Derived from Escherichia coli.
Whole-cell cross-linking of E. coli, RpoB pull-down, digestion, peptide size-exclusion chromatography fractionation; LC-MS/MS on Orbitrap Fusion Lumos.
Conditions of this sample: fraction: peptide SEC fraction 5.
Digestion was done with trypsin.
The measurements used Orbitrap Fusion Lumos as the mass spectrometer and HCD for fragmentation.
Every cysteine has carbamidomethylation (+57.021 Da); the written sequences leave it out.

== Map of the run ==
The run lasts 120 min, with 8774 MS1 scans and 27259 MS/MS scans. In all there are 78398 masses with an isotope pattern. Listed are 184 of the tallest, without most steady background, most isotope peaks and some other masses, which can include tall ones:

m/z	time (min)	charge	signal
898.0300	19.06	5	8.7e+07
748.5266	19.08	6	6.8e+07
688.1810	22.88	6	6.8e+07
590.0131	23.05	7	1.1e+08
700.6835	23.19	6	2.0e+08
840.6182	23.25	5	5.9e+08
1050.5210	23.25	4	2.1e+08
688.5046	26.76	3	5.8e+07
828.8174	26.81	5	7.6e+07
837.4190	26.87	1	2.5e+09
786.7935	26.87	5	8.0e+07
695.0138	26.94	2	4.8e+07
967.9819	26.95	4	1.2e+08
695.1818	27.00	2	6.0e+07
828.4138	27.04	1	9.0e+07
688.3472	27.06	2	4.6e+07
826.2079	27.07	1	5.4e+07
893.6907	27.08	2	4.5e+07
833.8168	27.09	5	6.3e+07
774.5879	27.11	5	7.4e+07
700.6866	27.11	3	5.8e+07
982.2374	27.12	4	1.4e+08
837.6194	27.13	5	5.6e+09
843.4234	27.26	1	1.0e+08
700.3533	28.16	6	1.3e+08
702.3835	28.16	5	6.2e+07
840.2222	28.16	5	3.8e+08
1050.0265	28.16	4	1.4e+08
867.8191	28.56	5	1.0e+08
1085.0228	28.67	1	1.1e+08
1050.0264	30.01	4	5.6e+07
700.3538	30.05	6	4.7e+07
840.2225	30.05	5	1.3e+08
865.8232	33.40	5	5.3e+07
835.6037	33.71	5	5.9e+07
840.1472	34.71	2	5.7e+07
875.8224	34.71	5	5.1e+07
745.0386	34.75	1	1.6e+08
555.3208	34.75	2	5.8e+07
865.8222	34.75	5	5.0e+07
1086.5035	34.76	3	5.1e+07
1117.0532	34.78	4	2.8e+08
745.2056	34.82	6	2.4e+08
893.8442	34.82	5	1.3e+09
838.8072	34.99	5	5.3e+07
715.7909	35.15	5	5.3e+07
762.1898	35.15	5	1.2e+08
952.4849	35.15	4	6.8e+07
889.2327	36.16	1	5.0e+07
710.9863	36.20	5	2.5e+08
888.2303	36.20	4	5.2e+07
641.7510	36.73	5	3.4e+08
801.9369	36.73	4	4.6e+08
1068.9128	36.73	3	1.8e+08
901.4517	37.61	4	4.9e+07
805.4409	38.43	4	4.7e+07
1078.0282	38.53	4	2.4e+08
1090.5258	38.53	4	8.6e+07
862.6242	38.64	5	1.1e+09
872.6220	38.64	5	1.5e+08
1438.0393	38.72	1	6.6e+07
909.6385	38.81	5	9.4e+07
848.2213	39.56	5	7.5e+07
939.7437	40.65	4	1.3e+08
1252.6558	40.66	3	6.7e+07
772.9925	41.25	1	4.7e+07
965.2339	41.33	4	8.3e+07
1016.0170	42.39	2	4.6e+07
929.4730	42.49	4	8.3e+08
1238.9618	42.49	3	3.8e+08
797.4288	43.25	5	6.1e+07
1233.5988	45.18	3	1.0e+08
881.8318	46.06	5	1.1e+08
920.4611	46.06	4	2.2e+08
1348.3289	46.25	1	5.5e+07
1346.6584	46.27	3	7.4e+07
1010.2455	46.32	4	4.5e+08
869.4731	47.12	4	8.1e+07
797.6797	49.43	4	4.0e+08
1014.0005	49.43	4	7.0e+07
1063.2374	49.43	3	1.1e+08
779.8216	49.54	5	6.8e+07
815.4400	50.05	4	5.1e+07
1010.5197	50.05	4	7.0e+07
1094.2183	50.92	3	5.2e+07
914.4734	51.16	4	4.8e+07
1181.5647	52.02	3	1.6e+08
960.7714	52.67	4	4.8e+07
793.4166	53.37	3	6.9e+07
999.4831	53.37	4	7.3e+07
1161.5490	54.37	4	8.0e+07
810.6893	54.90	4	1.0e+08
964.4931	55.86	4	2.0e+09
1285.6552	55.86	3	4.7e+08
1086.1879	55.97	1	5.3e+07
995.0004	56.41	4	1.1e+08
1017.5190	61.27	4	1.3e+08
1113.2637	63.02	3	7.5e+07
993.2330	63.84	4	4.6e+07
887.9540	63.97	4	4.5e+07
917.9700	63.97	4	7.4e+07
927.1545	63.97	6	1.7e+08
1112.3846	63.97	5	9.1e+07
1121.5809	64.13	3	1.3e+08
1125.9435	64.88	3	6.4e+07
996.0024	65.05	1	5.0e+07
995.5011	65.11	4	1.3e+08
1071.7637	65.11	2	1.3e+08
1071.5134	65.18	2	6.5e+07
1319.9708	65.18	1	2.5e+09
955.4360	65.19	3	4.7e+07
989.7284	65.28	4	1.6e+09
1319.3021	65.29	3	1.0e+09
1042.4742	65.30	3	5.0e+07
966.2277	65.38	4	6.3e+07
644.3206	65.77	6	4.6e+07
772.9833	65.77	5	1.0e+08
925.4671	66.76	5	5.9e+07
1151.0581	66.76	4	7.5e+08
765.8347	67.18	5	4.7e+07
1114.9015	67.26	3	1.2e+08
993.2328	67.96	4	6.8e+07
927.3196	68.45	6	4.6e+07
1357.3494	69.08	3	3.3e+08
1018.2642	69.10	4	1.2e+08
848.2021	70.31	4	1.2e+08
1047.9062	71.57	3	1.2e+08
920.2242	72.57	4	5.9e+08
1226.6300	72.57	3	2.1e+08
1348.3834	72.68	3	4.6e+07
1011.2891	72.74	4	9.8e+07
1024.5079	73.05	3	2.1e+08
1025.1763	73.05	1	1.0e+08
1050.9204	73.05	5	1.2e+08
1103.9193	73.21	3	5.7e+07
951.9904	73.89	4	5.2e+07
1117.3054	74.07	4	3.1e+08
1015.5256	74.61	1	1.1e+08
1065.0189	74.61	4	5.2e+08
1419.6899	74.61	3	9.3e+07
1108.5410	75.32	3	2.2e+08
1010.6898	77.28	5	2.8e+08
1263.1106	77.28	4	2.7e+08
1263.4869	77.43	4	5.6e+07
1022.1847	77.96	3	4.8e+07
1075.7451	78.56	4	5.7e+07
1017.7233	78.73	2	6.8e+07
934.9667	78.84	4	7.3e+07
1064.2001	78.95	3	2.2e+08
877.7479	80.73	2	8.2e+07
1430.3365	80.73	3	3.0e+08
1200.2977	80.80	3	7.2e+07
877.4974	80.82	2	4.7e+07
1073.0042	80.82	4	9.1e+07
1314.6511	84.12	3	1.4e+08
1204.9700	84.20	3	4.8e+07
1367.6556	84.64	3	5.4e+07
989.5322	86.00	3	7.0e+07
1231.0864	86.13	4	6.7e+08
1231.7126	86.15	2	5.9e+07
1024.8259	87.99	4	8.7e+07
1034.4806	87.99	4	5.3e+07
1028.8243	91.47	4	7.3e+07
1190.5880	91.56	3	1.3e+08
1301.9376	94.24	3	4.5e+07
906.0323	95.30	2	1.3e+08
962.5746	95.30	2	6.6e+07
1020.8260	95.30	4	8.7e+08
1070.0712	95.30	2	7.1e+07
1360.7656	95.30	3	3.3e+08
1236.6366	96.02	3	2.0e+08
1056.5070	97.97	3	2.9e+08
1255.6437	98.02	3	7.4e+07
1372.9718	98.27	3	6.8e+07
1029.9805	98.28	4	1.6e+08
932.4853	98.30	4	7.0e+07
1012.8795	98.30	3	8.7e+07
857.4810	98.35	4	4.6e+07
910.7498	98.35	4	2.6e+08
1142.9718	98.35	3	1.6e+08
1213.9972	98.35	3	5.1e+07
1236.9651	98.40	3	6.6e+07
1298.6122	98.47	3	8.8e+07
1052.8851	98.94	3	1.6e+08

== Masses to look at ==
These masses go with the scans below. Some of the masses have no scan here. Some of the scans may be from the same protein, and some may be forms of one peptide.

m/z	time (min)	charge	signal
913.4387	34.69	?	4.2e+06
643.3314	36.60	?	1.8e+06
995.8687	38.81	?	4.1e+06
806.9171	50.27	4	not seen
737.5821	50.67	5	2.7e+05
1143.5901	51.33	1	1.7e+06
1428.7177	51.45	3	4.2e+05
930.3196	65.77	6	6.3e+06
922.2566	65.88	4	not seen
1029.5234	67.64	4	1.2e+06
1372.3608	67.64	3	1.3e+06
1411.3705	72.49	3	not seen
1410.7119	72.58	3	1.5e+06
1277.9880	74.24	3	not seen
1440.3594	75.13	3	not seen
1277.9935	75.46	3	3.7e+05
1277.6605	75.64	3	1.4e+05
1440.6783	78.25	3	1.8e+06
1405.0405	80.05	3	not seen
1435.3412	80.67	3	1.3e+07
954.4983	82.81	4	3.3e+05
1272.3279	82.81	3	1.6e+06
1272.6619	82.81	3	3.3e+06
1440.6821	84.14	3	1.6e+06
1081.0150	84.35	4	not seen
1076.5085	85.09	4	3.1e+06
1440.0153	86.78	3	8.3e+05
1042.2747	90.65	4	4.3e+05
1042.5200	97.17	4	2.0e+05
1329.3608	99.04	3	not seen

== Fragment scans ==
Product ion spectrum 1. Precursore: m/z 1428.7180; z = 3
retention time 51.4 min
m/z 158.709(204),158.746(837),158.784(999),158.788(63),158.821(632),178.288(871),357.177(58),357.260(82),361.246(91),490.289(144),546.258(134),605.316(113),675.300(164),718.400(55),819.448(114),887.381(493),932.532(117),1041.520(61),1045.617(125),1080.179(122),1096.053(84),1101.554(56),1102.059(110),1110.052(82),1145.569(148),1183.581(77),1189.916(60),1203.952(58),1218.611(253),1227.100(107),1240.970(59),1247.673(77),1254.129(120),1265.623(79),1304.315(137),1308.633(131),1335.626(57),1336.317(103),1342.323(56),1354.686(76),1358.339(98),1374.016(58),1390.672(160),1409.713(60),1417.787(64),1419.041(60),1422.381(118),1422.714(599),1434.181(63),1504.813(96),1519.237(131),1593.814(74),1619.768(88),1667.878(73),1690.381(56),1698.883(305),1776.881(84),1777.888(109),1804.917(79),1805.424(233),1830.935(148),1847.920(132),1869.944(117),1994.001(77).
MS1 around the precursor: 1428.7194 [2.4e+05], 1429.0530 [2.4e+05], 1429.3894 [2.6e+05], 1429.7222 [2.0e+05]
Peptide call: LPYGDEPDPITHLQTVAPHHAYYYSGISDILTLDETIK isolated at M+1, probability 0.99
Identified fragments: {"1422.714": "precursor-NH3 3+", "887.381": "b8", "1698.883": "y30 2+", "1218.611": "y21 2+", "1805.424": "y32 2+ 13C", "675.300": "b6", "1145.569": "b21 2+", "1830.935": "y16", "490.289": "y4", "546.258": "b5", "1847.920": "b17", "1308.633": "b23 2+", "1045.617": "y9", "1254.129": "y22 2+", "1422.381": "precursor-H2O 3+", "932.532": "y8", "819.448": "y7", "605.316": "y5", "1102.059": "y19 2+ 13C", "1777.888": "b16 13C", "1227.100": "b22 2+", "1358.339": "y36 3+", "1504.813": "y14", "361.246": "y3", "1619.768": "b29 2+", "1776.881": "b16", "1110.052": "b20 2+", "1804.917": "y32 2+", "1247.673": "y11", "1994.001": "y17", "1593.814": "y28 2+", "1667.878": "y15", "1417.787": "y13", "1041.520": "b19 2+", "1409.713": "y25-NH3 2+", "1335.626": "b12", "1690.381": "y30-NH3 2+", "1101.554": "y19 2+", "718.400": "y6"}

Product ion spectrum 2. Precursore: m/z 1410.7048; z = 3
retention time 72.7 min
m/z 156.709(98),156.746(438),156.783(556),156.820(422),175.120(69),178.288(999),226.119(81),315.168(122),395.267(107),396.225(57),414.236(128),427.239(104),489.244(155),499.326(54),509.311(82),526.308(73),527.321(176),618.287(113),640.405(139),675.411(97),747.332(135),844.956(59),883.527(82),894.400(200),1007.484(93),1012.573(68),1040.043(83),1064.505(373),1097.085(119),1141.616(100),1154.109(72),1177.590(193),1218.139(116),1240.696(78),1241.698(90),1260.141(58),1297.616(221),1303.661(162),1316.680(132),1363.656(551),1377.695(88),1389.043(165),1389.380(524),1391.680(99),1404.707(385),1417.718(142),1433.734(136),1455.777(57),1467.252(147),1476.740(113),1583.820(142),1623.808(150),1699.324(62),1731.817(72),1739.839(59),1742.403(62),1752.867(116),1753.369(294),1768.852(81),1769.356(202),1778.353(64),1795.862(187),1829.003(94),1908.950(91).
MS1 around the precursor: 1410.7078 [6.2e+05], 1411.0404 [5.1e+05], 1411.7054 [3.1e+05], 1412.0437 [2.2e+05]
Peptide call: GSVAVLIKDEEGKEM[Oxidation]ILSYLN[Deamidated]QGDFIGELGLFEEGQER, probability 0.70; or GSVAVLIKDEEGKEM[Oxidation]ILSYLNQ[Deamidated]GDFIGELGLFEEGQER, probability 0.15
Positional isomers that this scan does not fully resolve.
Identified fragments, assuming the first: {"1363.656": "y12", "1389.380": "precursor-CH4SO 3+", "1404.707": "precursor-H2O 3+", "1064.505": "y9", "894.400": "y7", "1177.590": "y10", "1795.862": "y16", "527.321": "b6", "489.244": "y4", "1623.808": "y14", "640.405": "b7", "747.332": "y6", "414.236": "b5", "315.168": "b4", "1218.139": "b22 2+", "1476.740": "y13", "618.287": "y5", "1141.616": "b11", "1007.484": "y8", "1908.950": "y33 2+", "1377.695": "b25 2+", "1040.043": "b19 2+", "883.527": "b9", "509.311": "b6-H2O", "226.119": "b3-H2O", "1154.109": "b21 2+", "1731.817": "y30 2+", "175.120": "y1", "1012.573": "b10", "1742.403": "b32 2+", "396.225": "b5-H2O", "1455.777": "b14", "499.326": "a6"}

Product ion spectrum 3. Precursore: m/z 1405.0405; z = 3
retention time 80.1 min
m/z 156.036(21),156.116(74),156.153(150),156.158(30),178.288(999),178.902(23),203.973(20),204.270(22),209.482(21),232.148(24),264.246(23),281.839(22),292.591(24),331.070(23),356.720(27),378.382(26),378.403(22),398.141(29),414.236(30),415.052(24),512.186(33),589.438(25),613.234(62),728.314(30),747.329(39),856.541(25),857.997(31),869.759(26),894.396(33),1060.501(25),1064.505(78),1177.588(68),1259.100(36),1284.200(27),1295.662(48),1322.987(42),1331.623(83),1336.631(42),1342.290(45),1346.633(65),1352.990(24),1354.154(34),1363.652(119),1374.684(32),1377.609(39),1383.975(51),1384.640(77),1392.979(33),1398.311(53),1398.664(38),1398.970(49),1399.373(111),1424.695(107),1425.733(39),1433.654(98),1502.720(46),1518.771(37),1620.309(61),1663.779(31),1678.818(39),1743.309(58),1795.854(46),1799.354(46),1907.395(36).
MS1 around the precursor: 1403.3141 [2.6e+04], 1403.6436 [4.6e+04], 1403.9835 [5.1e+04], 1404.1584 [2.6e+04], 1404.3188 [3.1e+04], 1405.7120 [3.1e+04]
Peptide call: GSVAVLIKDEEGKEMILSYLNQGDFIGELGLFEEGQER, probability 0.60
Identified fragments: {"1363.652": "y12", "1399.373": "precursor-NH3 3+", "1064.505": "y9", "1177.588": "y10", "1346.633": "y12-NH3", "1295.662": "b24 2+", "1795.854": "y16", "1425.733": "b26 2+", "747.329": "y6", "1518.771": "b28 2+", "894.396": "y7", "414.236": "b5"}

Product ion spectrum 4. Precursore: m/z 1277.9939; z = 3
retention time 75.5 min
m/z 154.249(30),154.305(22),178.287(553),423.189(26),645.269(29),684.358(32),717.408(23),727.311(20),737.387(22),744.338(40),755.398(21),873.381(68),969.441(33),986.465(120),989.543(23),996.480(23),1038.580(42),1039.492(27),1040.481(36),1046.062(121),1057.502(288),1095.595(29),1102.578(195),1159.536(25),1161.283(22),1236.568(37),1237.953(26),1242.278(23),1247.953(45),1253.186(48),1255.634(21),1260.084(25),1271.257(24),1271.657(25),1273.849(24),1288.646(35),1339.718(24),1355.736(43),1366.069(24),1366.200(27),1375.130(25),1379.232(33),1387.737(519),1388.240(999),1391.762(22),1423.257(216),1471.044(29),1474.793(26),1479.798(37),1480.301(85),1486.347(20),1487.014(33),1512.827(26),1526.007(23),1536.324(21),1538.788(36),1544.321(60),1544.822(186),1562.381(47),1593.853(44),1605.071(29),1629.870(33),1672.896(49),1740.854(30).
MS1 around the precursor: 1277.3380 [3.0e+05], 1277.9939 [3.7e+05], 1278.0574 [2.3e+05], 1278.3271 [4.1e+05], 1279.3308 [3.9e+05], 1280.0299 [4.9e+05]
Peptide call: ACLNDAVELAPGDTTLVPTGLAIHIADPSLAAM[Oxidation]MLPR isolated at M+1, probability 0.90
Identified fragments: {"1388.240": "y27 2+ 13C", "1387.737": "y27 2+", "1057.502": "b10", "1423.257": "y28 2+", "1102.578": "y10", "1544.822": "y30 2+ 13C", "1046.062": "y20 2+", "986.465": "b9", "1480.301": "y29 2+ 13C", "873.381": "b8", "1544.321": "y30 2+", "1253.186": "y24 2+", "1593.853": "y31 2+", "1355.736": "y27-CH4SO 2+", "1038.580": "y10-CH4SO", "744.338": "b7", "1479.798": "y29 2+", "1538.788": "y14", "1040.481": "b10-NH3", "1288.646": "y12", "969.441": "b9-NH3", "1379.232": "y27-NH3 2+", "1740.854": "b17", "1095.595": "y21 2+", "645.269": "b6", "1039.492": "b10-H2O", "1474.793": "y14-CH4SO", "1271.657": "precursor-H2O 3+", "727.311": "b7-NH3"}

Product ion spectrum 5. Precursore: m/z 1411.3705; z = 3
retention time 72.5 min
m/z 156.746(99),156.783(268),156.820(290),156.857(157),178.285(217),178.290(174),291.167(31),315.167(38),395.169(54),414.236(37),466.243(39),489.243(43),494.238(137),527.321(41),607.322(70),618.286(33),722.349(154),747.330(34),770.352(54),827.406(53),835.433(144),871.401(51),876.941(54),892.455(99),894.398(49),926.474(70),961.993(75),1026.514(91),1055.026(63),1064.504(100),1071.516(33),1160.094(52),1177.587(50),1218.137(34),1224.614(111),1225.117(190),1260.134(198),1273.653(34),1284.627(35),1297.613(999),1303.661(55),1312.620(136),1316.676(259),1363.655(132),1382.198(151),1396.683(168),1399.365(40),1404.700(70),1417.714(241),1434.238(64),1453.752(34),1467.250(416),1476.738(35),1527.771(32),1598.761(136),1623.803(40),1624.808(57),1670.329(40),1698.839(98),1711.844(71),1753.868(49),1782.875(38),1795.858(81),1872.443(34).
Peptide call: GSVAVLIKDEEGKEM[Oxidation]ILSYLN[Deamidated]QGDFIGELGLFEEGQER isolated at M+2, probability 0.55; or GSVAVLIKDEEGKEM[Oxidation]ILSYLNQ[Deamidated]GDFIGELGLFEEGQER isolated at M+2, probability 0.20; or GSVAVLIKDEEGKEM[Oxidation]ILSYLNQGDFIGELGLFEEGQER isolated at M+3, probability 0.15
Deamidation and a 13C precursor both add about 1 Da.
Identified fragments, assuming the first: {"1363.655": "y12", "1064.504": "y9", "1795.858": "y16", "1404.700": "precursor-H2O 3+", "1434.238": "b26 2+", "1624.808": "y14 13C", "1177.587": "y10", "894.398": "y7", "489.243": "y4", "527.321": "b6", "1623.803": "y14", "315.167": "b4", "414.236": "b5", "1476.738": "y13", "747.330": "y6", "1218.137": "b22 2+", "618.286": "y5"}

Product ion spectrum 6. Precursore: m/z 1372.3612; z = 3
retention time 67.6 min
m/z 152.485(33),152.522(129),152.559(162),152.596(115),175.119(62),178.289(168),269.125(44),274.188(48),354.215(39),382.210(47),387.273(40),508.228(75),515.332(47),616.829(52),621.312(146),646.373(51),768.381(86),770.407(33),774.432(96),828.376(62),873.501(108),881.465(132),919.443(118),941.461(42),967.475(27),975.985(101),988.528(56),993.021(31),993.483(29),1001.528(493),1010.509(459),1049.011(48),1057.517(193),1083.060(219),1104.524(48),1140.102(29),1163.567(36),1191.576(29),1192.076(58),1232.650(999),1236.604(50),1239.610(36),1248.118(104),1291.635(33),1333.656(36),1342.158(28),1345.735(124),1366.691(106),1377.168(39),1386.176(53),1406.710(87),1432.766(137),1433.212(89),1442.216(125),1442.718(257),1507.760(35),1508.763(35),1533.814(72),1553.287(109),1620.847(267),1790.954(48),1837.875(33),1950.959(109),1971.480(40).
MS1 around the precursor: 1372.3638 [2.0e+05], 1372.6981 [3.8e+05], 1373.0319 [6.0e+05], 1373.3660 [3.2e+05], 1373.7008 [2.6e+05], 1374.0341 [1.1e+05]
Peptide call: NQHQIFLEPEGLTSNEIYPNGISTSLPFDVQMQIVR, probability 0.99
Identified fragments: {"1232.650": "y10", "1001.528": "y18 2+", "1010.509": "b8", "1620.847": "y14", "1442.718": "b26 2+ 13C", "1083.060": "y19 2+", "1057.517": "b18 2+", "621.312": "b5", "1432.766": "y12", "881.465": "b7", "1442.216": "b26 2+", "1345.735": "y11", "919.443": "b16 2+", "1553.287": "y28 2+", "1950.959": "b17", "873.501": "y7", "1366.691": "precursor-NH3 3+", "1248.118": "b22 2+", "975.985": "b17 2+", "774.432": "y6", "1433.212": "b26-H2O 2+", "1406.710": "b12", "768.381": "b6", "508.228": "b4", "1533.814": "y13", "175.119": "y1", "1192.076": "b21 2+ 13C", "988.528": "y8", "616.829": "y10 2+", "646.373": "y5", "1236.604": "b10", "274.188": "y2", "1790.954": "y16", "1049.011": "b18-NH3 2+", "515.332": "y4", "382.210": "internal PNGI", "269.125": "internal PNG", "387.273": "y3", "1377.168": "b25-NH3 2+", "1239.610": "b22-NH3 2+", "1333.656": "b24-NH3 2+", "1508.763": "b13 13C", "1507.760": "b13", "1291.635": "b23 2+", "1837.875": "b16", "993.021": "y18-NH3 2+", "1191.576": "b21 2+", "993.483": "b8-NH3", "1342.158": "b24 2+", "967.475": "b17-NH3 2+"}

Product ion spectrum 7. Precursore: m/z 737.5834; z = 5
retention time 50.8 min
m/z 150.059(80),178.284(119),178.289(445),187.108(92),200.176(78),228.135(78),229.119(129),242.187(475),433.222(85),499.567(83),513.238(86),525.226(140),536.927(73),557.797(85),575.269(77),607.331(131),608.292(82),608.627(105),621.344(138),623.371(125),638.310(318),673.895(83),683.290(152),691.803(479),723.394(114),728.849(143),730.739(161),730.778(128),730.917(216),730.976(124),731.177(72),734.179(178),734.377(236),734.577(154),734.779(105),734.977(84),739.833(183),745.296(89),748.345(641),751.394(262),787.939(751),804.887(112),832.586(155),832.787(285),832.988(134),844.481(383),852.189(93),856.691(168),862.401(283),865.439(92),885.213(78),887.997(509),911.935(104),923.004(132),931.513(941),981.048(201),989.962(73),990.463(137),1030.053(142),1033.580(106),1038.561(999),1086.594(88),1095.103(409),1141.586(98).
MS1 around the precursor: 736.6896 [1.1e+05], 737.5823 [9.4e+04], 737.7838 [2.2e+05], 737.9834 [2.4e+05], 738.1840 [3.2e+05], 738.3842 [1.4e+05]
Peptide call: ANHMALLNCENNIIDVSSLNNTLVAHISHDIIK, probability 0.99
Identified fragments: {"1038.561": "y19 2+", "931.513": "y17 2+", "787.939": "y14 2+", "748.345": "b13 2+", "887.997": "y16 2+", "691.803": "b12 2+", "242.187": "y2-H2O", "1095.103": "y20 2+", "844.481": "y15 2+", "638.310": "b6", "862.401": "b15 2+", "751.394": "b7", "734.377": "precursor-NH3 5+ 13C", "730.917": "y13 2+", "981.048": "y18 2+", "739.833": "b13-NH3 2+", "734.179": "precursor-NH3 5+", "734.577": "precursor-NH3 5+ 13C2", "683.290": "b12-NH3 2+", "1030.053": "y19-NH3 2+", "525.226": "b5", "621.344": "y17 3+", "990.463": "b18-NH3 2+", "923.004": "y17-NH3 2+", "229.119": "internal ID", "623.371": "y11 2+", "723.394": "a7", "804.887": "b14 2+", "1033.580": "y9", "734.779": "precursor-NH3 5+ 13C3", "911.935": "b16 2+", "187.108": "internal VS", "865.439": "b8", "1086.594": "y20-NH3 2+", "513.238": "b9 2+", "433.222": "b8 2+", "673.895": "y12 2+", "228.135": "internal LN", "989.962": "b18-H2O 2+"}

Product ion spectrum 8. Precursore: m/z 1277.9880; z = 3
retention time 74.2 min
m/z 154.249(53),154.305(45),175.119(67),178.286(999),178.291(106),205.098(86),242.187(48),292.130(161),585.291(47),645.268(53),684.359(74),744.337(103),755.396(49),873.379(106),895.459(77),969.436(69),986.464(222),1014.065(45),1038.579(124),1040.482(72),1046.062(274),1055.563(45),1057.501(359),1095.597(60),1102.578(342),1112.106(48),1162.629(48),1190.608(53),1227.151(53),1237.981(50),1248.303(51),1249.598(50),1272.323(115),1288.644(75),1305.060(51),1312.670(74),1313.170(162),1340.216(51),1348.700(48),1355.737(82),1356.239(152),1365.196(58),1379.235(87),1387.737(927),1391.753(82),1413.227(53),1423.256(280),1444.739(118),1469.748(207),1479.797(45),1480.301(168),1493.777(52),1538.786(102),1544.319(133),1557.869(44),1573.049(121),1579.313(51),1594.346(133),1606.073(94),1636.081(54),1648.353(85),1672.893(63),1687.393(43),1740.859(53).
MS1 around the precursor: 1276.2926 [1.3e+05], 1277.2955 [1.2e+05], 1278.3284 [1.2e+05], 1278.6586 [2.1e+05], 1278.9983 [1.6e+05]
Peptide call: ACLNDAVELAPGDTTLVPTGLAIHIADPSLAAM[Oxidation]MLPR isolated at M+1, probability 0.90
Identified fragments: {"1387.737": "y27 2+", "1057.501": "b10", "1102.578": "y10", "1423.256": "y28 2+", "1046.062": "y20 2+", "986.464": "b9", "1480.301": "y29 2+ 13C", "1356.239": "y27-CH4SO 2+ 13C", "1544.319": "y30 2+", "1038.579": "y10-CH4SO", "873.379": "b8", "744.337": "b7", "1538.786": "y14", "1379.235": "y27-NH3 2+", "1355.737": "y27-CH4SO 2+", "1288.644": "y12", "1040.482": "b10-NH3", "969.436": "b9-NH3", "175.119": "y1", "1095.597": "y21 2+", "1365.196": "b27 2+", "1740.859": "b17", "645.268": "b6", "585.291": "internal PGDTTL", "1014.065": "y20-CH4SO 2+", "1479.797": "y29 2+"}

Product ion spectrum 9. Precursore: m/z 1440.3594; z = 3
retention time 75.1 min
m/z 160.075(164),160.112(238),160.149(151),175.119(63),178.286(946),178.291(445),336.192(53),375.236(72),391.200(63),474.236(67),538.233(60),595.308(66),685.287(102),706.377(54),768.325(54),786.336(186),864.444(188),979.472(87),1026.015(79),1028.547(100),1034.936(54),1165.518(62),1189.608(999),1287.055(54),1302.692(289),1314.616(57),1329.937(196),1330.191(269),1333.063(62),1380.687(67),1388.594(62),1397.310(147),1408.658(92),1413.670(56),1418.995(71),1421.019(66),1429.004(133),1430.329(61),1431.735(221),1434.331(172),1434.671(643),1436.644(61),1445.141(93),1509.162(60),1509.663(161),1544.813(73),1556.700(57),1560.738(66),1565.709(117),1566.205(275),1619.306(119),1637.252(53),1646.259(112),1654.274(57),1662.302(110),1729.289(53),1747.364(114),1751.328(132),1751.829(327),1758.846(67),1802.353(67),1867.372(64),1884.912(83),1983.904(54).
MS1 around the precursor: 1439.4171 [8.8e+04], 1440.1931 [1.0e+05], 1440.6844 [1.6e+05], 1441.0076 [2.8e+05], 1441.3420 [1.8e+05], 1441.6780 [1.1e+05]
Peptide call: unknown

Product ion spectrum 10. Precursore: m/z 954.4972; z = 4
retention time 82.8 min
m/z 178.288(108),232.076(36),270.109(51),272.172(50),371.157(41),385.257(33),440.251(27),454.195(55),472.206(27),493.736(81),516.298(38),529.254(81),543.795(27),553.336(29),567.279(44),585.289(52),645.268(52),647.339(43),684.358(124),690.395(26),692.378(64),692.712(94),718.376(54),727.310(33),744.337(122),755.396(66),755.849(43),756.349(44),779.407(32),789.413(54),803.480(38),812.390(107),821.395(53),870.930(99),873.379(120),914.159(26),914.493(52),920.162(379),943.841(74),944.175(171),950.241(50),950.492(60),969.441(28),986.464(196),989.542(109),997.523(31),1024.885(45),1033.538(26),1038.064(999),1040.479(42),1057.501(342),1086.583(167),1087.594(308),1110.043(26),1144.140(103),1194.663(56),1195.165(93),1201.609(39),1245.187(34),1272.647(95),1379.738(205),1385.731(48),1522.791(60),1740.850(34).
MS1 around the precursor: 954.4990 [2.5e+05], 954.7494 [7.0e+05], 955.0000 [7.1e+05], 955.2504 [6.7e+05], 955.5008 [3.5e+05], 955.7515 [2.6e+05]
Peptide call: ACLNDAVELAPGDTTLVPTGLAIHIADPSLAAMMLPR, probability 0.99
Identified fragments: {"1038.064": "y20 2+", "920.162": "y27 3+", "1057.501": "b10", "1087.594": "y21 2+", "1379.738": "y27 2+", "986.464": "b9", "944.175": "y28 3+ 13C", "1086.583": "y10", "684.358": "y13-H2O 2+", "744.337": "b7", "873.379": "b8", "1144.140": "y22 2+", "1272.647": "y12", "692.712": "y20 3+ 13C", "1195.165": "y23 2+ 13C", "943.841": "y28 3+", "692.378": "y20 3+", "1522.791": "y14", "950.492": "precursor-NH3 4+ 13C", "1194.663": "y23 2+", "718.376": "y6", "789.413": "y7", "645.268": "b6", "585.289": "internal PGDTTL", "270.109": "internal PGD", "950.241": "precursor-NH3 4+", "272.172": "y2", "1385.731": "y13", "647.339": "y5", "1040.479": "b10-NH3", "371.157": "internal PGDT", "1201.609": "y11", "516.298": "y4", "232.076": "b2", "1740.850": "b17", "1245.187": "y24 2+", "385.257": "y3", "727.310": "b7-NH3", "553.336": "internal PTGLAI", "969.441": "b9-NH3", "472.206": "internal PGDTT", "440.251": "internal PTGLA", "543.795": "y10 2+"}

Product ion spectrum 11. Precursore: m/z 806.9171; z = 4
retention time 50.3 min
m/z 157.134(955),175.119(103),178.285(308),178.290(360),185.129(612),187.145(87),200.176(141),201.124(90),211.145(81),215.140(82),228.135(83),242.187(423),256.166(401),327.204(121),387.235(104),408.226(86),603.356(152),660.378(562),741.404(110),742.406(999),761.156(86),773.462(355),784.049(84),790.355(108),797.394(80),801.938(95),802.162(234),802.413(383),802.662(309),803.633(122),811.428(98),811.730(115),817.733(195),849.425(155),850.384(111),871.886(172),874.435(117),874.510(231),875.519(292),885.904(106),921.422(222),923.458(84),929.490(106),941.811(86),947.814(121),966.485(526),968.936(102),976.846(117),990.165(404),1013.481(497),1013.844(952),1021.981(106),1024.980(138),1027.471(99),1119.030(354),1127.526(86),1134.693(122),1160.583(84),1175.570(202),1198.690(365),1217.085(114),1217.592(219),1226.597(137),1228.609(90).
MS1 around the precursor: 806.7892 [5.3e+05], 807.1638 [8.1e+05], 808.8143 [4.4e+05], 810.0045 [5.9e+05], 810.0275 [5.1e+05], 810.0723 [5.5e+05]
Peptide call: ALAAGADVVHFDVMDNHYVPNLTIGPM[Oxidation]VLK isolated at M+1, probability 0.85
Identified fragments: {"157.134": "a2", "1013.844": "y28 3+", "185.129": "b2", "660.378": "y6", "966.485": "y26 3+", "1013.481": "b19 2+", "242.187": "y2-H2O", "990.165": "y27 3+", "256.166": "b3", "802.413": "precursor-NH3 4+", "1198.690": "y11", "773.462": "y7", "1119.030": "b21 2+", "802.662": "precursor-NH3 4+ 13C", "875.519": "y8 13C", "802.162": "precursor-H2O 4+", "874.510": "y8", "1217.592": "b23-NH3 2+", "1175.570": "b22 2+", "817.733": "b23 3+", "603.356": "y5", "1134.693": "y11-CH4SO", "327.204": "b4", "874.435": "b25 3+", "1217.085": "b23-H2O 2+", "387.235": "y7 2+", "1228.609": "y21 2+", "187.145": "internal LT-CO", "784.049": "b22 3+", "228.135": "internal NL", "215.140": "internal LT"}

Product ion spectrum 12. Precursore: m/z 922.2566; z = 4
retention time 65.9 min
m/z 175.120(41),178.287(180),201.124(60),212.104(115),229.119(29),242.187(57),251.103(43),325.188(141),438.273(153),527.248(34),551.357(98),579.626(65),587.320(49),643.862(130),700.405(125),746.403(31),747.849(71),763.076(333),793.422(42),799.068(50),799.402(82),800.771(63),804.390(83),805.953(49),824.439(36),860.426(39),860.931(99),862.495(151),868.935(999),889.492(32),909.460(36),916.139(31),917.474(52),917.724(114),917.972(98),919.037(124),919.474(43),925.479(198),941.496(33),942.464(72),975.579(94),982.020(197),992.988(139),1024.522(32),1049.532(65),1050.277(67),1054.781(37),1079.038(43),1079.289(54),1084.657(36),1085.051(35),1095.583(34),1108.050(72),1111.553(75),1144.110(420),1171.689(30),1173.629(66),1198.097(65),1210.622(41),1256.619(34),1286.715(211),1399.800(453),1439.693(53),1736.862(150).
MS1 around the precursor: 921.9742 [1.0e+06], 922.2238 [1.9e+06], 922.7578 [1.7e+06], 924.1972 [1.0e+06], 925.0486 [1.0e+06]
Peptide call: DISPQAPTHILIIPNILIPTVNDVSAEHE[Methyl]QALGR, probability 0.35
Identified fragments: {"868.935": "y16 2+", "1399.800": "b13", "1144.110": "y21 2+", "763.076": "y21 3+", "1286.715": "b12", "925.479": "y17 2+", "982.020": "y18 2+", "438.273": "internal IIPN", "862.495": "b16 2+", "1736.862": "y16", "325.188": "internal IPN", "643.862": "b12 2+", "700.405": "b13 2+", "919.037": "b17 2+", "212.104": "internal PN", "551.357": "internal PNILI", "975.579": "b18 2+", "1111.553": "y10", "1173.629": "b11", "579.626": "y16 3+", "800.771": "y22 3+", "201.124": "a2", "1439.693": "y13", "805.953": "b15 2+", "587.320": "b11 2+", "1210.622": "y11", "175.120": "y1", "860.426": "y16-NH3 2+", "824.439": "y7", "1095.583": "y20 2+", "527.248": "internal PTVND", "1024.522": "y9", "229.119": "b2"}

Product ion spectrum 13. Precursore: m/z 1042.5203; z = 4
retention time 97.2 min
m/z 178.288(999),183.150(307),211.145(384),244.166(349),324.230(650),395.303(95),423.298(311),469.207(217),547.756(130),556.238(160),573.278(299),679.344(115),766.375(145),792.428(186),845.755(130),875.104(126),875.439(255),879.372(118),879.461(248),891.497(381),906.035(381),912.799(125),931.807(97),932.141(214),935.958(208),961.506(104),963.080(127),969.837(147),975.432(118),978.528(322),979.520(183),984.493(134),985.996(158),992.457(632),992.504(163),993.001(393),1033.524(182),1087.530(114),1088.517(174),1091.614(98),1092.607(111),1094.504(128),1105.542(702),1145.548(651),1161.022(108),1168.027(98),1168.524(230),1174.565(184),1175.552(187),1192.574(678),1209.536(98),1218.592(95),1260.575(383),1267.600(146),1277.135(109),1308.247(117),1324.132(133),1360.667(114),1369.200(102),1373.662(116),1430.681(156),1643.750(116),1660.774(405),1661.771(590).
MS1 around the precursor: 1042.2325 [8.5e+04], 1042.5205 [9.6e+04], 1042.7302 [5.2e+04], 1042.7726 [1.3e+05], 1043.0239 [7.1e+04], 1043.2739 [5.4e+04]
Peptide call: ILNTWEVSSDEVLASQEVHDISVAIGIDPDSDDLSQLR isolated at M+1, probability 0.55
Identified fragments: {"1145.548": "b10", "1260.575": "y11", "573.278": "y10 2+", "932.141": "y26 3+ 13C", "1430.681": "y13", "1373.662": "b12", "931.807": "y26 3+", "1218.592": "b22-NH3 2+"}

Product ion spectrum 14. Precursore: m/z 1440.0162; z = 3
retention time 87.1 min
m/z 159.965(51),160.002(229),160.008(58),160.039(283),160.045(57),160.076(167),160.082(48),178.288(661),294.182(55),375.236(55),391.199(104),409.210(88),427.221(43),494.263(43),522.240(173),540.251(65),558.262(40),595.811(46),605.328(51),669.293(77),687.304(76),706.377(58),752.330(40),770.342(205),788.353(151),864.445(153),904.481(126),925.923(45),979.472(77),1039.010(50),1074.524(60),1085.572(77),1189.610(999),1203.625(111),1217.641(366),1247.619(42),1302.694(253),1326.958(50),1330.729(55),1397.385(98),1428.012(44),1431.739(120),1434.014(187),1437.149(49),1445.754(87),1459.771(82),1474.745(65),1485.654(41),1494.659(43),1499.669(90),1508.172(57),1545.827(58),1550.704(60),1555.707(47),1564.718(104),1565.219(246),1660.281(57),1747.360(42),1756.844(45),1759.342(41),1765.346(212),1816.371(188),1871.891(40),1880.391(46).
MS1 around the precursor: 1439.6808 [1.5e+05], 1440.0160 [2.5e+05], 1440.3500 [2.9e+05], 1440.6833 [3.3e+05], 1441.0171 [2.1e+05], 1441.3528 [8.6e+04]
Peptide call: VQETDNNGTEQPEERPAPWPQLPDGVDVNEWMRSLKR, probability 0.10; or LQVYHFSINSIDIAM[Oxidation]EVMTRAFTFSDSSASKEDENYR, probability 0.10; or LQVYHFSINSIDIAMEVM[Oxidation]TRAFTFSDSSASKEDENYR, probability 0.10
Identified fragments, assuming the first: {"1816.371": "y31 2+", "1434.014": "precursor-H2O 3+", "1203.625": "y20-NH3 2+", "669.293": "b6-H2O", "687.304": "b6", "1247.619": "y21 2+", "1759.342": "y30 2+"}

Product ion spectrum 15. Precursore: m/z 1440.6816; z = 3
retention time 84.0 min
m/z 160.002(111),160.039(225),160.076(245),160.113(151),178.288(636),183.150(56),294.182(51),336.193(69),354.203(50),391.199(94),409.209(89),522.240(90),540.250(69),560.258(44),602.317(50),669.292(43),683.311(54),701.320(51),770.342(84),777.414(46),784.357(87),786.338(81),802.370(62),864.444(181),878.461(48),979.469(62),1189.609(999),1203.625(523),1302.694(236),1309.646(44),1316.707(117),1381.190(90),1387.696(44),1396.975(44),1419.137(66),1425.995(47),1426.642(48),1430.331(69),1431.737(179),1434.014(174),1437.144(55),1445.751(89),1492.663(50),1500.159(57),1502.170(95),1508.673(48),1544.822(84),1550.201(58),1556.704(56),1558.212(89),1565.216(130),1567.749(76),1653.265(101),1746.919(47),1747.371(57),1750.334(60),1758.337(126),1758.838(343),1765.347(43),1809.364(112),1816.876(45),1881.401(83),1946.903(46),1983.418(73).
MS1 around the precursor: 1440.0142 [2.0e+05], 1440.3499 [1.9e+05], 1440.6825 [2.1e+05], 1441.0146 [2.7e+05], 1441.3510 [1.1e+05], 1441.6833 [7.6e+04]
Peptide call: LQVYHFSINSIDIAM[Oxidation]EVMTRAFTFSDSSASKEDENYR isolated at M+2, probability 0.25; or LQVYHFSINSIDIAMEVM[Oxidation]TRAFTFSDSSASKEDENYR isolated at M+2, probability 0.25
Positional isomers that this scan does not fully resolve.
Identified fragments, assuming the first: {"1189.609": "b10", "1302.694": "b11", "1434.014": "precursor-H2O 3+", "1565.216": "y27 2+", "391.199": "internal QVY", "1747.371": "b31 2+", "1500.159": "y26-NH3 2+", "1556.704": "y27-NH3 2+", "1508.673": "y26 2+"}

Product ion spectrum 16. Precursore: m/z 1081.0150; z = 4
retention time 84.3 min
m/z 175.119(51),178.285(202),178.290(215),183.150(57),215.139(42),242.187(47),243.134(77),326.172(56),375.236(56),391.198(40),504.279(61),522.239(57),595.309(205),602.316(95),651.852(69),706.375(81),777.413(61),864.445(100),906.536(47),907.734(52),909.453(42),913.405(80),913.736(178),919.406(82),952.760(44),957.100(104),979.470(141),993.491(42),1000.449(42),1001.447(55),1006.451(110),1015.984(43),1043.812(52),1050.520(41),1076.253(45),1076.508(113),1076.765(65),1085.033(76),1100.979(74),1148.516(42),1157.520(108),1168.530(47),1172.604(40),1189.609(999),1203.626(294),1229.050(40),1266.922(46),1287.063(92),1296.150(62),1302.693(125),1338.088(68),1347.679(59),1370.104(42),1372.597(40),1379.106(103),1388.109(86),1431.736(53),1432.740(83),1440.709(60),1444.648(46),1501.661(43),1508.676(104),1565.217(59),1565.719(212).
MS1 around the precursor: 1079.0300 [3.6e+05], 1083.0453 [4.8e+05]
Peptide call: LQVYHFSINSIDIAMEVM[Oxidation]TRAFTFSDSSASKEDENYR isolated at M+3, probability 0.45; or LQVYHFSINSIDIAM[Oxidation]EVMTRAFTFSDSSASKEDENYR isolated at M+3, probability 0.15
Positional isomers that this scan does not fully resolve.
Identified fragments, assuming the first: {"1189.609": "b10", "1565.719": "y27 2+ 13C", "595.309": "b10 2+", "1302.693": "b11", "1508.676": "y26 2+", "651.852": "b11 2+", "504.279": "b4", "1565.217": "y27 2+", "1043.812": "y27 3+", "175.119": "y1", "1148.516": "y30 3+", "1229.050": "y21 2+", "391.198": "internal QVY"}

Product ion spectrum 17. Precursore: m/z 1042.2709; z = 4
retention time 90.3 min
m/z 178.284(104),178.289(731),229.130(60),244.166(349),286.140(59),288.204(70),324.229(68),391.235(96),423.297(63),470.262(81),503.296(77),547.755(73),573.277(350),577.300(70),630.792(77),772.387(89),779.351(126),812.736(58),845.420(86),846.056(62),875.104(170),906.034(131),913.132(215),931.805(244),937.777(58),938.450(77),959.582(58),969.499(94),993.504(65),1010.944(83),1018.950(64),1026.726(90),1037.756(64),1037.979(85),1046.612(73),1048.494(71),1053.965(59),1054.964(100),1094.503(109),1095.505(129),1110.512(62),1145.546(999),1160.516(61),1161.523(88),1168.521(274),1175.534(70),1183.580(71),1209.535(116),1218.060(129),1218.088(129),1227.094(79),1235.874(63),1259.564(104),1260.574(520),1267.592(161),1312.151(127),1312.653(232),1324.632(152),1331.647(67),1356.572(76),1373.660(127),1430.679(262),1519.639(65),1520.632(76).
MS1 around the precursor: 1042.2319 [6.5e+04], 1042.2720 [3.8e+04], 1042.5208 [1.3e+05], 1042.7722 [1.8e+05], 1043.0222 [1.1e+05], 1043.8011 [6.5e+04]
Peptide call: ILNTWEVSSDEVLASQEVHDISVAIGIDPDSDDLSQLR, probability 0.90
Identified fragments: {"1145.546": "b10", "1260.574": "y11", "573.277": "y10 2+", "1430.679": "y13", "931.805": "y26 3+", "1312.653": "b24 2+ 13C", "1218.088": "b22-H2O 2+", "1312.151": "b24 2+", "1373.660": "b12", "772.387": "y14 2+", "1227.094": "b22 2+", "630.792": "y11 2+", "503.296": "y4", "1048.494": "y9", "1183.580": "b21 2+", "288.204": "y2", "1331.647": "y25-H2O 2+", "1037.756": "precursor-H2O 4+", "286.140": "internal GID"}

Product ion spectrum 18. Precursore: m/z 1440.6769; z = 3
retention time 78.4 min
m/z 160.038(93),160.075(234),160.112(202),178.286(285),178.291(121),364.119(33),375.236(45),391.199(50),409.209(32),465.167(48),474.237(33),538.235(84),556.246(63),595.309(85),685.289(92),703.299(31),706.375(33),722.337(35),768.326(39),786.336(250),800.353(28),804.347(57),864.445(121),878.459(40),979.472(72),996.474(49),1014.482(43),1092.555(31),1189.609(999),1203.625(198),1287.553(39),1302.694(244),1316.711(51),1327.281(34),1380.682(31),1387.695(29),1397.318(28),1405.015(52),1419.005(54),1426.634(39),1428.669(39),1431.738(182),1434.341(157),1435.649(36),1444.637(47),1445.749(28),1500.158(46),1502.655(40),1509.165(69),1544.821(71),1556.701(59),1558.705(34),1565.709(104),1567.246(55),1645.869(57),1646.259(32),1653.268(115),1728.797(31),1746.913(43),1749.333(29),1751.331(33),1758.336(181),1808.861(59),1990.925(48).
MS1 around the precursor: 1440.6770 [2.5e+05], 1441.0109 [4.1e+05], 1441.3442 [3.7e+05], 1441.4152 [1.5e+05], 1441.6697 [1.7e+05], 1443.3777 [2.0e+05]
Peptide call: unassigned

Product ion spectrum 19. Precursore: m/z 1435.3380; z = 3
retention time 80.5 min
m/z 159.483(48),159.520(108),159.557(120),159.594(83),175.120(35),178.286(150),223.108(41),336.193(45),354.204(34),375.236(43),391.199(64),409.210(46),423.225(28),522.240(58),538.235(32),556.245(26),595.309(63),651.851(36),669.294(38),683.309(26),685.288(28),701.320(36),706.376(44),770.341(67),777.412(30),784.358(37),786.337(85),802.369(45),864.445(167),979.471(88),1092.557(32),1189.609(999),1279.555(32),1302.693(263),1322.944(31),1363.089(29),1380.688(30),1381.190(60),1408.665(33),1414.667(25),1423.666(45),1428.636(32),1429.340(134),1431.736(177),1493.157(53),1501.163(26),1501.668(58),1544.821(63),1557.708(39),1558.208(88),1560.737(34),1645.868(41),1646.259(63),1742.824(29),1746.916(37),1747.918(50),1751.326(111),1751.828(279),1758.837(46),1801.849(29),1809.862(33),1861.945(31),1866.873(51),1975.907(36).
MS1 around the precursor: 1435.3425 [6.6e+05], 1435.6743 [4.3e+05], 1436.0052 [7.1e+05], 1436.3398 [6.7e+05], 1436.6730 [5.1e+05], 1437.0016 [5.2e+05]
Peptide call: ASYQHNTENGRLYLSGTSQRDSYYSLNASWNGSFTATR isolated at M+1, probability 0.25; or LQVYHFSINSIDIAMEVMTRAFTFSDSSASKEDEN[Deamidated]YR isolated at M+1, probability 0.20
Identified fragments, assuming the first: {"1751.828": "y31 2+ 13C", "1429.340": "precursor-NH3 3+", "1751.326": "y31 2+", "595.309": "y5", "175.120": "y1", "1742.824": "y31-NH3 2+", "1801.849": "y32 2+"}

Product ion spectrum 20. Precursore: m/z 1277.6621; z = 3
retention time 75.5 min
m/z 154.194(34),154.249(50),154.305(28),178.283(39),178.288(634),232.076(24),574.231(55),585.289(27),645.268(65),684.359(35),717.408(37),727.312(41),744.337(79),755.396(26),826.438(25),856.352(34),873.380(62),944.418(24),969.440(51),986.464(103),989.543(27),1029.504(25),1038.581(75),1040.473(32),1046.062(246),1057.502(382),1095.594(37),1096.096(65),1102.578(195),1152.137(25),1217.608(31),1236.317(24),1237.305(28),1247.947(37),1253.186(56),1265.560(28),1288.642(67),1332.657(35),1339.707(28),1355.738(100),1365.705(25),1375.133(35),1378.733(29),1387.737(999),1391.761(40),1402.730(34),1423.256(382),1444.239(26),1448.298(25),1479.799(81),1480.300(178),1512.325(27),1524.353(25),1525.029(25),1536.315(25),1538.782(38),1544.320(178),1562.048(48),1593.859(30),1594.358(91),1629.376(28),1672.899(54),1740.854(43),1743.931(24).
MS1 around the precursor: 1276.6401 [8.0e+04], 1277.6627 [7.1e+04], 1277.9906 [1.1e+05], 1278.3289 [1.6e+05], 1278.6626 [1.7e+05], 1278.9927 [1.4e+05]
Peptide call: ACLNDAVELAPGDTTLVPTGLAIHIADPSLAAMM[Oxidation]LPR, probability 0.50; or ACLNDAVELAPGDTTLVPTGLAIHIADPSLAAM[Oxidation]MLPR, probability 0.40
Positional isomers that this scan does not fully resolve.
Identified fragments, assuming the first: {"1387.737": "y27 2+", "1423.256": "y28 2+", "1057.502": "b10", "1046.062": "y20 2+", "1102.578": "y10", "1480.300": "y29 2+ 13C", "1544.320": "y30 2+", "986.464": "b9", "1355.738": "y27-CH4SO 2+", "1594.358": "y31 2+ 13C", "1479.799": "y29 2+", "744.337": "b7", "1038.581": "y10-CH4SO", "1288.642": "y12", "645.268": "b6", "1096.096": "y21 2+ 13C", "873.380": "b8", "1253.186": "y24 2+", "574.231": "b5", "969.440": "b9-NH3", "1740.854": "b17", "727.312": "b7-NH3", "1538.782": "y14", "1095.594": "y21 2+", "856.352": "b8-NH3", "1040.473": "b10-NH3", "1217.608": "y11", "1593.859": "y31 2+", "1378.733": "y27-H2O 2+", "1629.376": "y32 2+", "585.289": "internal PGDTTL", "1512.325": "y30-CH4SO 2+", "826.438": "y15 2+", "1029.504": "a10", "1152.137": "y22 2+", "232.076": "b2"}

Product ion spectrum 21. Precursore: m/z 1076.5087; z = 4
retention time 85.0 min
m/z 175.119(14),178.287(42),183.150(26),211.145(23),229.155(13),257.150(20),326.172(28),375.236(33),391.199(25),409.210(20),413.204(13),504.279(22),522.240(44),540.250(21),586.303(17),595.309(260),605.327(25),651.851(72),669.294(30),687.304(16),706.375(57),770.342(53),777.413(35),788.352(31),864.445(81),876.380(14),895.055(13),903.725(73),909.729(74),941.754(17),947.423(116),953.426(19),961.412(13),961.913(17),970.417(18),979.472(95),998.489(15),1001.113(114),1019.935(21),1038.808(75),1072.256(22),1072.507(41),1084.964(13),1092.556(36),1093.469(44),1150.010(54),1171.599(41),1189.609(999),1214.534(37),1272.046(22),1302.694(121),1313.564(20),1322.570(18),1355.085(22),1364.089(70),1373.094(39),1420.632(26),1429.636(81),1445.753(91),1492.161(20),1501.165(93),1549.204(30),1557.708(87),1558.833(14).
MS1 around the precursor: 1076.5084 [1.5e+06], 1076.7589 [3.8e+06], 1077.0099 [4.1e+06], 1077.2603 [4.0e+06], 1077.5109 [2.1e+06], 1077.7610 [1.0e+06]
Peptide call: LQVYHFSINSIDIAMEVMTRAFTFSDSSASKEDEN[Deamidated]YR, probability 0.20; or LQVYHFSINSIDIAMEVMTR[Deamidated]AFTFSDSSASKEDENYR, probability 0.15
Positional isomers that this scan does not fully resolve.
Identified fragments, assuming the first: {"1189.609": "b10", "595.309": "b10 2+", "1302.694": "b11", "1001.113": "y26 3+", "1501.165": "y26 2+", "1557.708": "y27 2+", "1038.808": "y27 3+", "651.851": "b11 2+", "1072.507": "precursor-NH3 4+ 13C", "1171.599": "b10-H2O", "1549.204": "y27-NH3 2+", "391.199": "internal QVY", "504.279": "b4", "1072.256": "precursor-NH3 4+", "1492.161": "y26-H2O 2+", "586.303": "b10-H2O 2+", "175.119": "y1"}

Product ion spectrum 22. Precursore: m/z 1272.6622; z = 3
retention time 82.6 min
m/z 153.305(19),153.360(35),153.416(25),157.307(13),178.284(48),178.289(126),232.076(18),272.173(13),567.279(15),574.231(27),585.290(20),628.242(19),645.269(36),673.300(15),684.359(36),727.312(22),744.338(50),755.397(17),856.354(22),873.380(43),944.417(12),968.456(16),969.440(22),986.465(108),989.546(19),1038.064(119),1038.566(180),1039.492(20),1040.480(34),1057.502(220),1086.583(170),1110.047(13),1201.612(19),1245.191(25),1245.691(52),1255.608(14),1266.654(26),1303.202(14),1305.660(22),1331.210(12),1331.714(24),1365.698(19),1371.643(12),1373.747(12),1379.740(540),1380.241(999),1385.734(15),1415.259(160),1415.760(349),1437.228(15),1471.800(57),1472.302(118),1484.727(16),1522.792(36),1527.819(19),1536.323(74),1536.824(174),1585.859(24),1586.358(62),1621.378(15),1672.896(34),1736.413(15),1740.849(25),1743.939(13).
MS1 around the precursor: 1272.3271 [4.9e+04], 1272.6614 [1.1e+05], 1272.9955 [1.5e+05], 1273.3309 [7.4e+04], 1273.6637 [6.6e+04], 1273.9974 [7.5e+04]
Peptide call: ACLNDAVELAPGDTTLVPTGLAIHIADPSLAAMMLPR isolated at M+1, probability 0.90
Identified fragments: {"1380.241": "y27 2+ 13C", "1379.740": "y27 2+", "1415.760": "y28 2+ 13C", "1057.502": "b10", "1038.566": "y20 2+ 13C", "1536.824": "y30 2+ 13C", "1086.583": "y10", "1415.259": "y28 2+", "1038.064": "y20 2+", "1472.302": "y29 2+ 13C", "986.465": "b9", "1536.323": "y30 2+", "1586.358": "y31 2+ 13C", "1471.800": "y29 2+", "1245.691": "y24 2+ 13C", "744.338": "b7", "873.380": "b8", "645.269": "b6", "1522.792": "y14", "684.359": "y13-H2O 2+", "1040.480": "b10-NH3", "574.231": "b5", "1266.654": "precursor-NH3 3+", "1740.849": "b17", "1245.191": "y24 2+", "1331.714": "y26 2+ 13C", "1585.859": "y31 2+", "856.354": "b8-NH3", "727.312": "b7-NH3", "969.440": "b9-NH3", "1039.492": "b10-H2O", "585.290": "internal PGDTTL", "1527.819": "y30-NH3 2+", "628.242": "b6-NH3", "1201.612": "y11", "232.076": "b2", "968.456": "b9-H2O", "1621.378": "y32 2+", "1385.734": "y13", "272.173": "y2", "1331.210": "y26 2+"}

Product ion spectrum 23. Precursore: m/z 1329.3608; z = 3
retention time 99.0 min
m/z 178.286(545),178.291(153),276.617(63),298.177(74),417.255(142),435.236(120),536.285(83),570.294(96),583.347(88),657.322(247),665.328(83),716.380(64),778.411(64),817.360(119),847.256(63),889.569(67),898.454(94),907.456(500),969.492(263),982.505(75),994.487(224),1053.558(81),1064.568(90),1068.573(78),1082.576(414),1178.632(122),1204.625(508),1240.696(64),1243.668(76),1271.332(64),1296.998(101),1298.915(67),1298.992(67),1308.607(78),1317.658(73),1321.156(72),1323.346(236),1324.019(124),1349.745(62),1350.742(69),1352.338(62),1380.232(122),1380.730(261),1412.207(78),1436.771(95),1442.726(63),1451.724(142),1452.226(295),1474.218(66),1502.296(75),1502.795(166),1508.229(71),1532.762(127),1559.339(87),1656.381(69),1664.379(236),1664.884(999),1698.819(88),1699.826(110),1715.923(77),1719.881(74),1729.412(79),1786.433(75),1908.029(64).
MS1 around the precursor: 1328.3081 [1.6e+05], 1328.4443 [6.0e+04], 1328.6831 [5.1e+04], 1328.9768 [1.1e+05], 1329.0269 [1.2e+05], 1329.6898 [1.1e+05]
Peptide call: TALENQPNLMIFQQAVEDLIVENDRVVGAVTQMGLK isolated at M+2, probability 0.40; or TALENQPN[Deamidated]LMIFQQAVEDLIVENDRVVGAVTQMGLK isolated at M+1, probability 0.20
Deamidation and a 13C precursor both add about 1 Da.
Identified fragments, assuming the first: {"1664.884": "y30 2+ 13C", "1380.730": "y25 2+ 13C", "657.322": "b6", "1664.379": "y30 2+", "1502.795": "y27 2+ 13C", "1380.232": "y25 2+", "1178.632": "y22 2+", "1436.771": "y26 2+", "1715.923": "y16", "1502.296": "y27 2+", "1719.881": "y31-NH3 2+", "1271.332": "y34 3+"}

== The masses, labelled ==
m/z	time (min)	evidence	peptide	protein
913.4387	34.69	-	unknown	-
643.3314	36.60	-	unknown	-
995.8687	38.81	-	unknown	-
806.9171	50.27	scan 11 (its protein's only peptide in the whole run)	ALAAGADVVHFDVMDNHYVPNLTIGPM[Oxidation]VLK isolated at M+1	rpe (rests on one peptide)
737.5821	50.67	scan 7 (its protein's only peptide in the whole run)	ANHMALLNCENNIIDVSSLNNTLVAHISHDIIK	adiY (rests on one peptide)
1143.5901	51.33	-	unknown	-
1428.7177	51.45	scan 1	LPYGDEPDPITHLQTVAPHHAYYYSGISDILTLDETIK isolated at M+1	yjjI
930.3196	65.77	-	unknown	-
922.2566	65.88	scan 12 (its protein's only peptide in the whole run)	DISPQAPTHILIIPNILIPTVNDVSAEHE[Methyl]QALGR (only a guess)	hinT, if the peptide is right (rests on one peptide)
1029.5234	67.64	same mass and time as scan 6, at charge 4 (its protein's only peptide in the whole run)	NQHQIFLEPEGLTSNEIYPNGISTSLPFDVQMQIVR	mnmG (rests on one peptide)
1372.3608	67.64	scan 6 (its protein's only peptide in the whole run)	NQHQIFLEPEGLTSNEIYPNGISTSLPFDVQMQIVR	mnmG (rests on one peptide)
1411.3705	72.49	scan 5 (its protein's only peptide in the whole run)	GSVAVLIKDEEGKEM[Oxidation]ILSYLN[Deamidated]QGDFIGELGLFEEGQER isolated at M+2 (uncertain)	crp (rests on one peptide)
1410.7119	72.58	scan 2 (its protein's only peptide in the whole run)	GSVAVLIKDEEGKEM[Oxidation]ILSYLN[Deamidated]QGDFIGELGLFEEGQER (site uncertain)	crp (rests on one peptide)
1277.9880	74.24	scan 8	ACLNDAVELAPGDTTLVPTGLAIHIADPSLAAM[Oxidation]MLPR isolated at M+1	a variant or close relative of dut
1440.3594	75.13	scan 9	unknown	-
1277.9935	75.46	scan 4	ACLNDAVELAPGDTTLVPTGLAIHIADPSLAAM[Oxidation]MLPR isolated at M+1	a variant or close relative of dut
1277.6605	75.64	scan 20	ACLNDAVELAPGDTTLVPTGLAIHIADPSLAAMM[Oxidation]LPR (site uncertain)	a variant or close relative of dut
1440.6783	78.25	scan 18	unknown	-
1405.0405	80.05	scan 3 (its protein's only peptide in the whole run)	GSVAVLIKDEEGKEMILSYLNQGDFIGELGLFEEGQER (uncertain)	crp, if the peptide is right (rests on one peptide)
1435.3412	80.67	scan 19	ASYQHNTENGRLYLSGTSQRDSYYSLNASWNGSFTATR isolated at M+1 (only a guess)	-
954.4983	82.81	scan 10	ACLNDAVELAPGDTTLVPTGLAIHIADPSLAAMMLPR	a variant or close relative of dut
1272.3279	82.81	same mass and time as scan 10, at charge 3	ACLNDAVELAPGDTTLVPTGLAIHIADPSLAAMMLPR	a variant or close relative of dut
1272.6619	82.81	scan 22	ACLNDAVELAPGDTTLVPTGLAIHIADPSLAAMMLPR isolated at M+1	a variant or close relative of dut
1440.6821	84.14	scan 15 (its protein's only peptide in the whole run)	LQVYHFSINSIDIAM[Oxidation]EVMTRAFTFSDSSASKEDENYR isolated at M+2 (only a guess)	dosC, if the peptide is right (rests on one peptide)
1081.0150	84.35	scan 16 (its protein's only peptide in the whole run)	LQVYHFSINSIDIAMEVM[Oxidation]TRAFTFSDSSASKEDENYR isolated at M+3 (only a guess)	dosC, if the peptide is right (rests on one peptide)
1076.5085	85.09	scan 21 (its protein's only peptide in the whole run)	LQVYHFSINSIDIAMEVMTRAFTFSDSSASKEDEN[Deamidated]YR (only a guess)	dosC, if the peptide is right (rests on one peptide)
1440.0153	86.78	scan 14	VQETDNNGTEQPEERPAPWPQLPDGVDVNEWMRSLKR (only a guess)	-
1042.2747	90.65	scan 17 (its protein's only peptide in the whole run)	ILNTWEVSSDEVLASQEVHDISVAIGIDPDSDDLSQLR	parE (rests on one peptide)
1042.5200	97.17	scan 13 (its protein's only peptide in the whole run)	ILNTWEVSSDEVLASQEVHDISVAIGIDPDSDDLSQLR isolated at M+1 (uncertain)	parE, if the peptide is right (rests on one peptide)
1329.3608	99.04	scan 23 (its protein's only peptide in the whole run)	TALENQPNLMIFQQAVEDLIVENDRVVGAVTQMGLK isolated at M+2 (only a guess)	mnmG, if the peptide is right (rests on one peptide)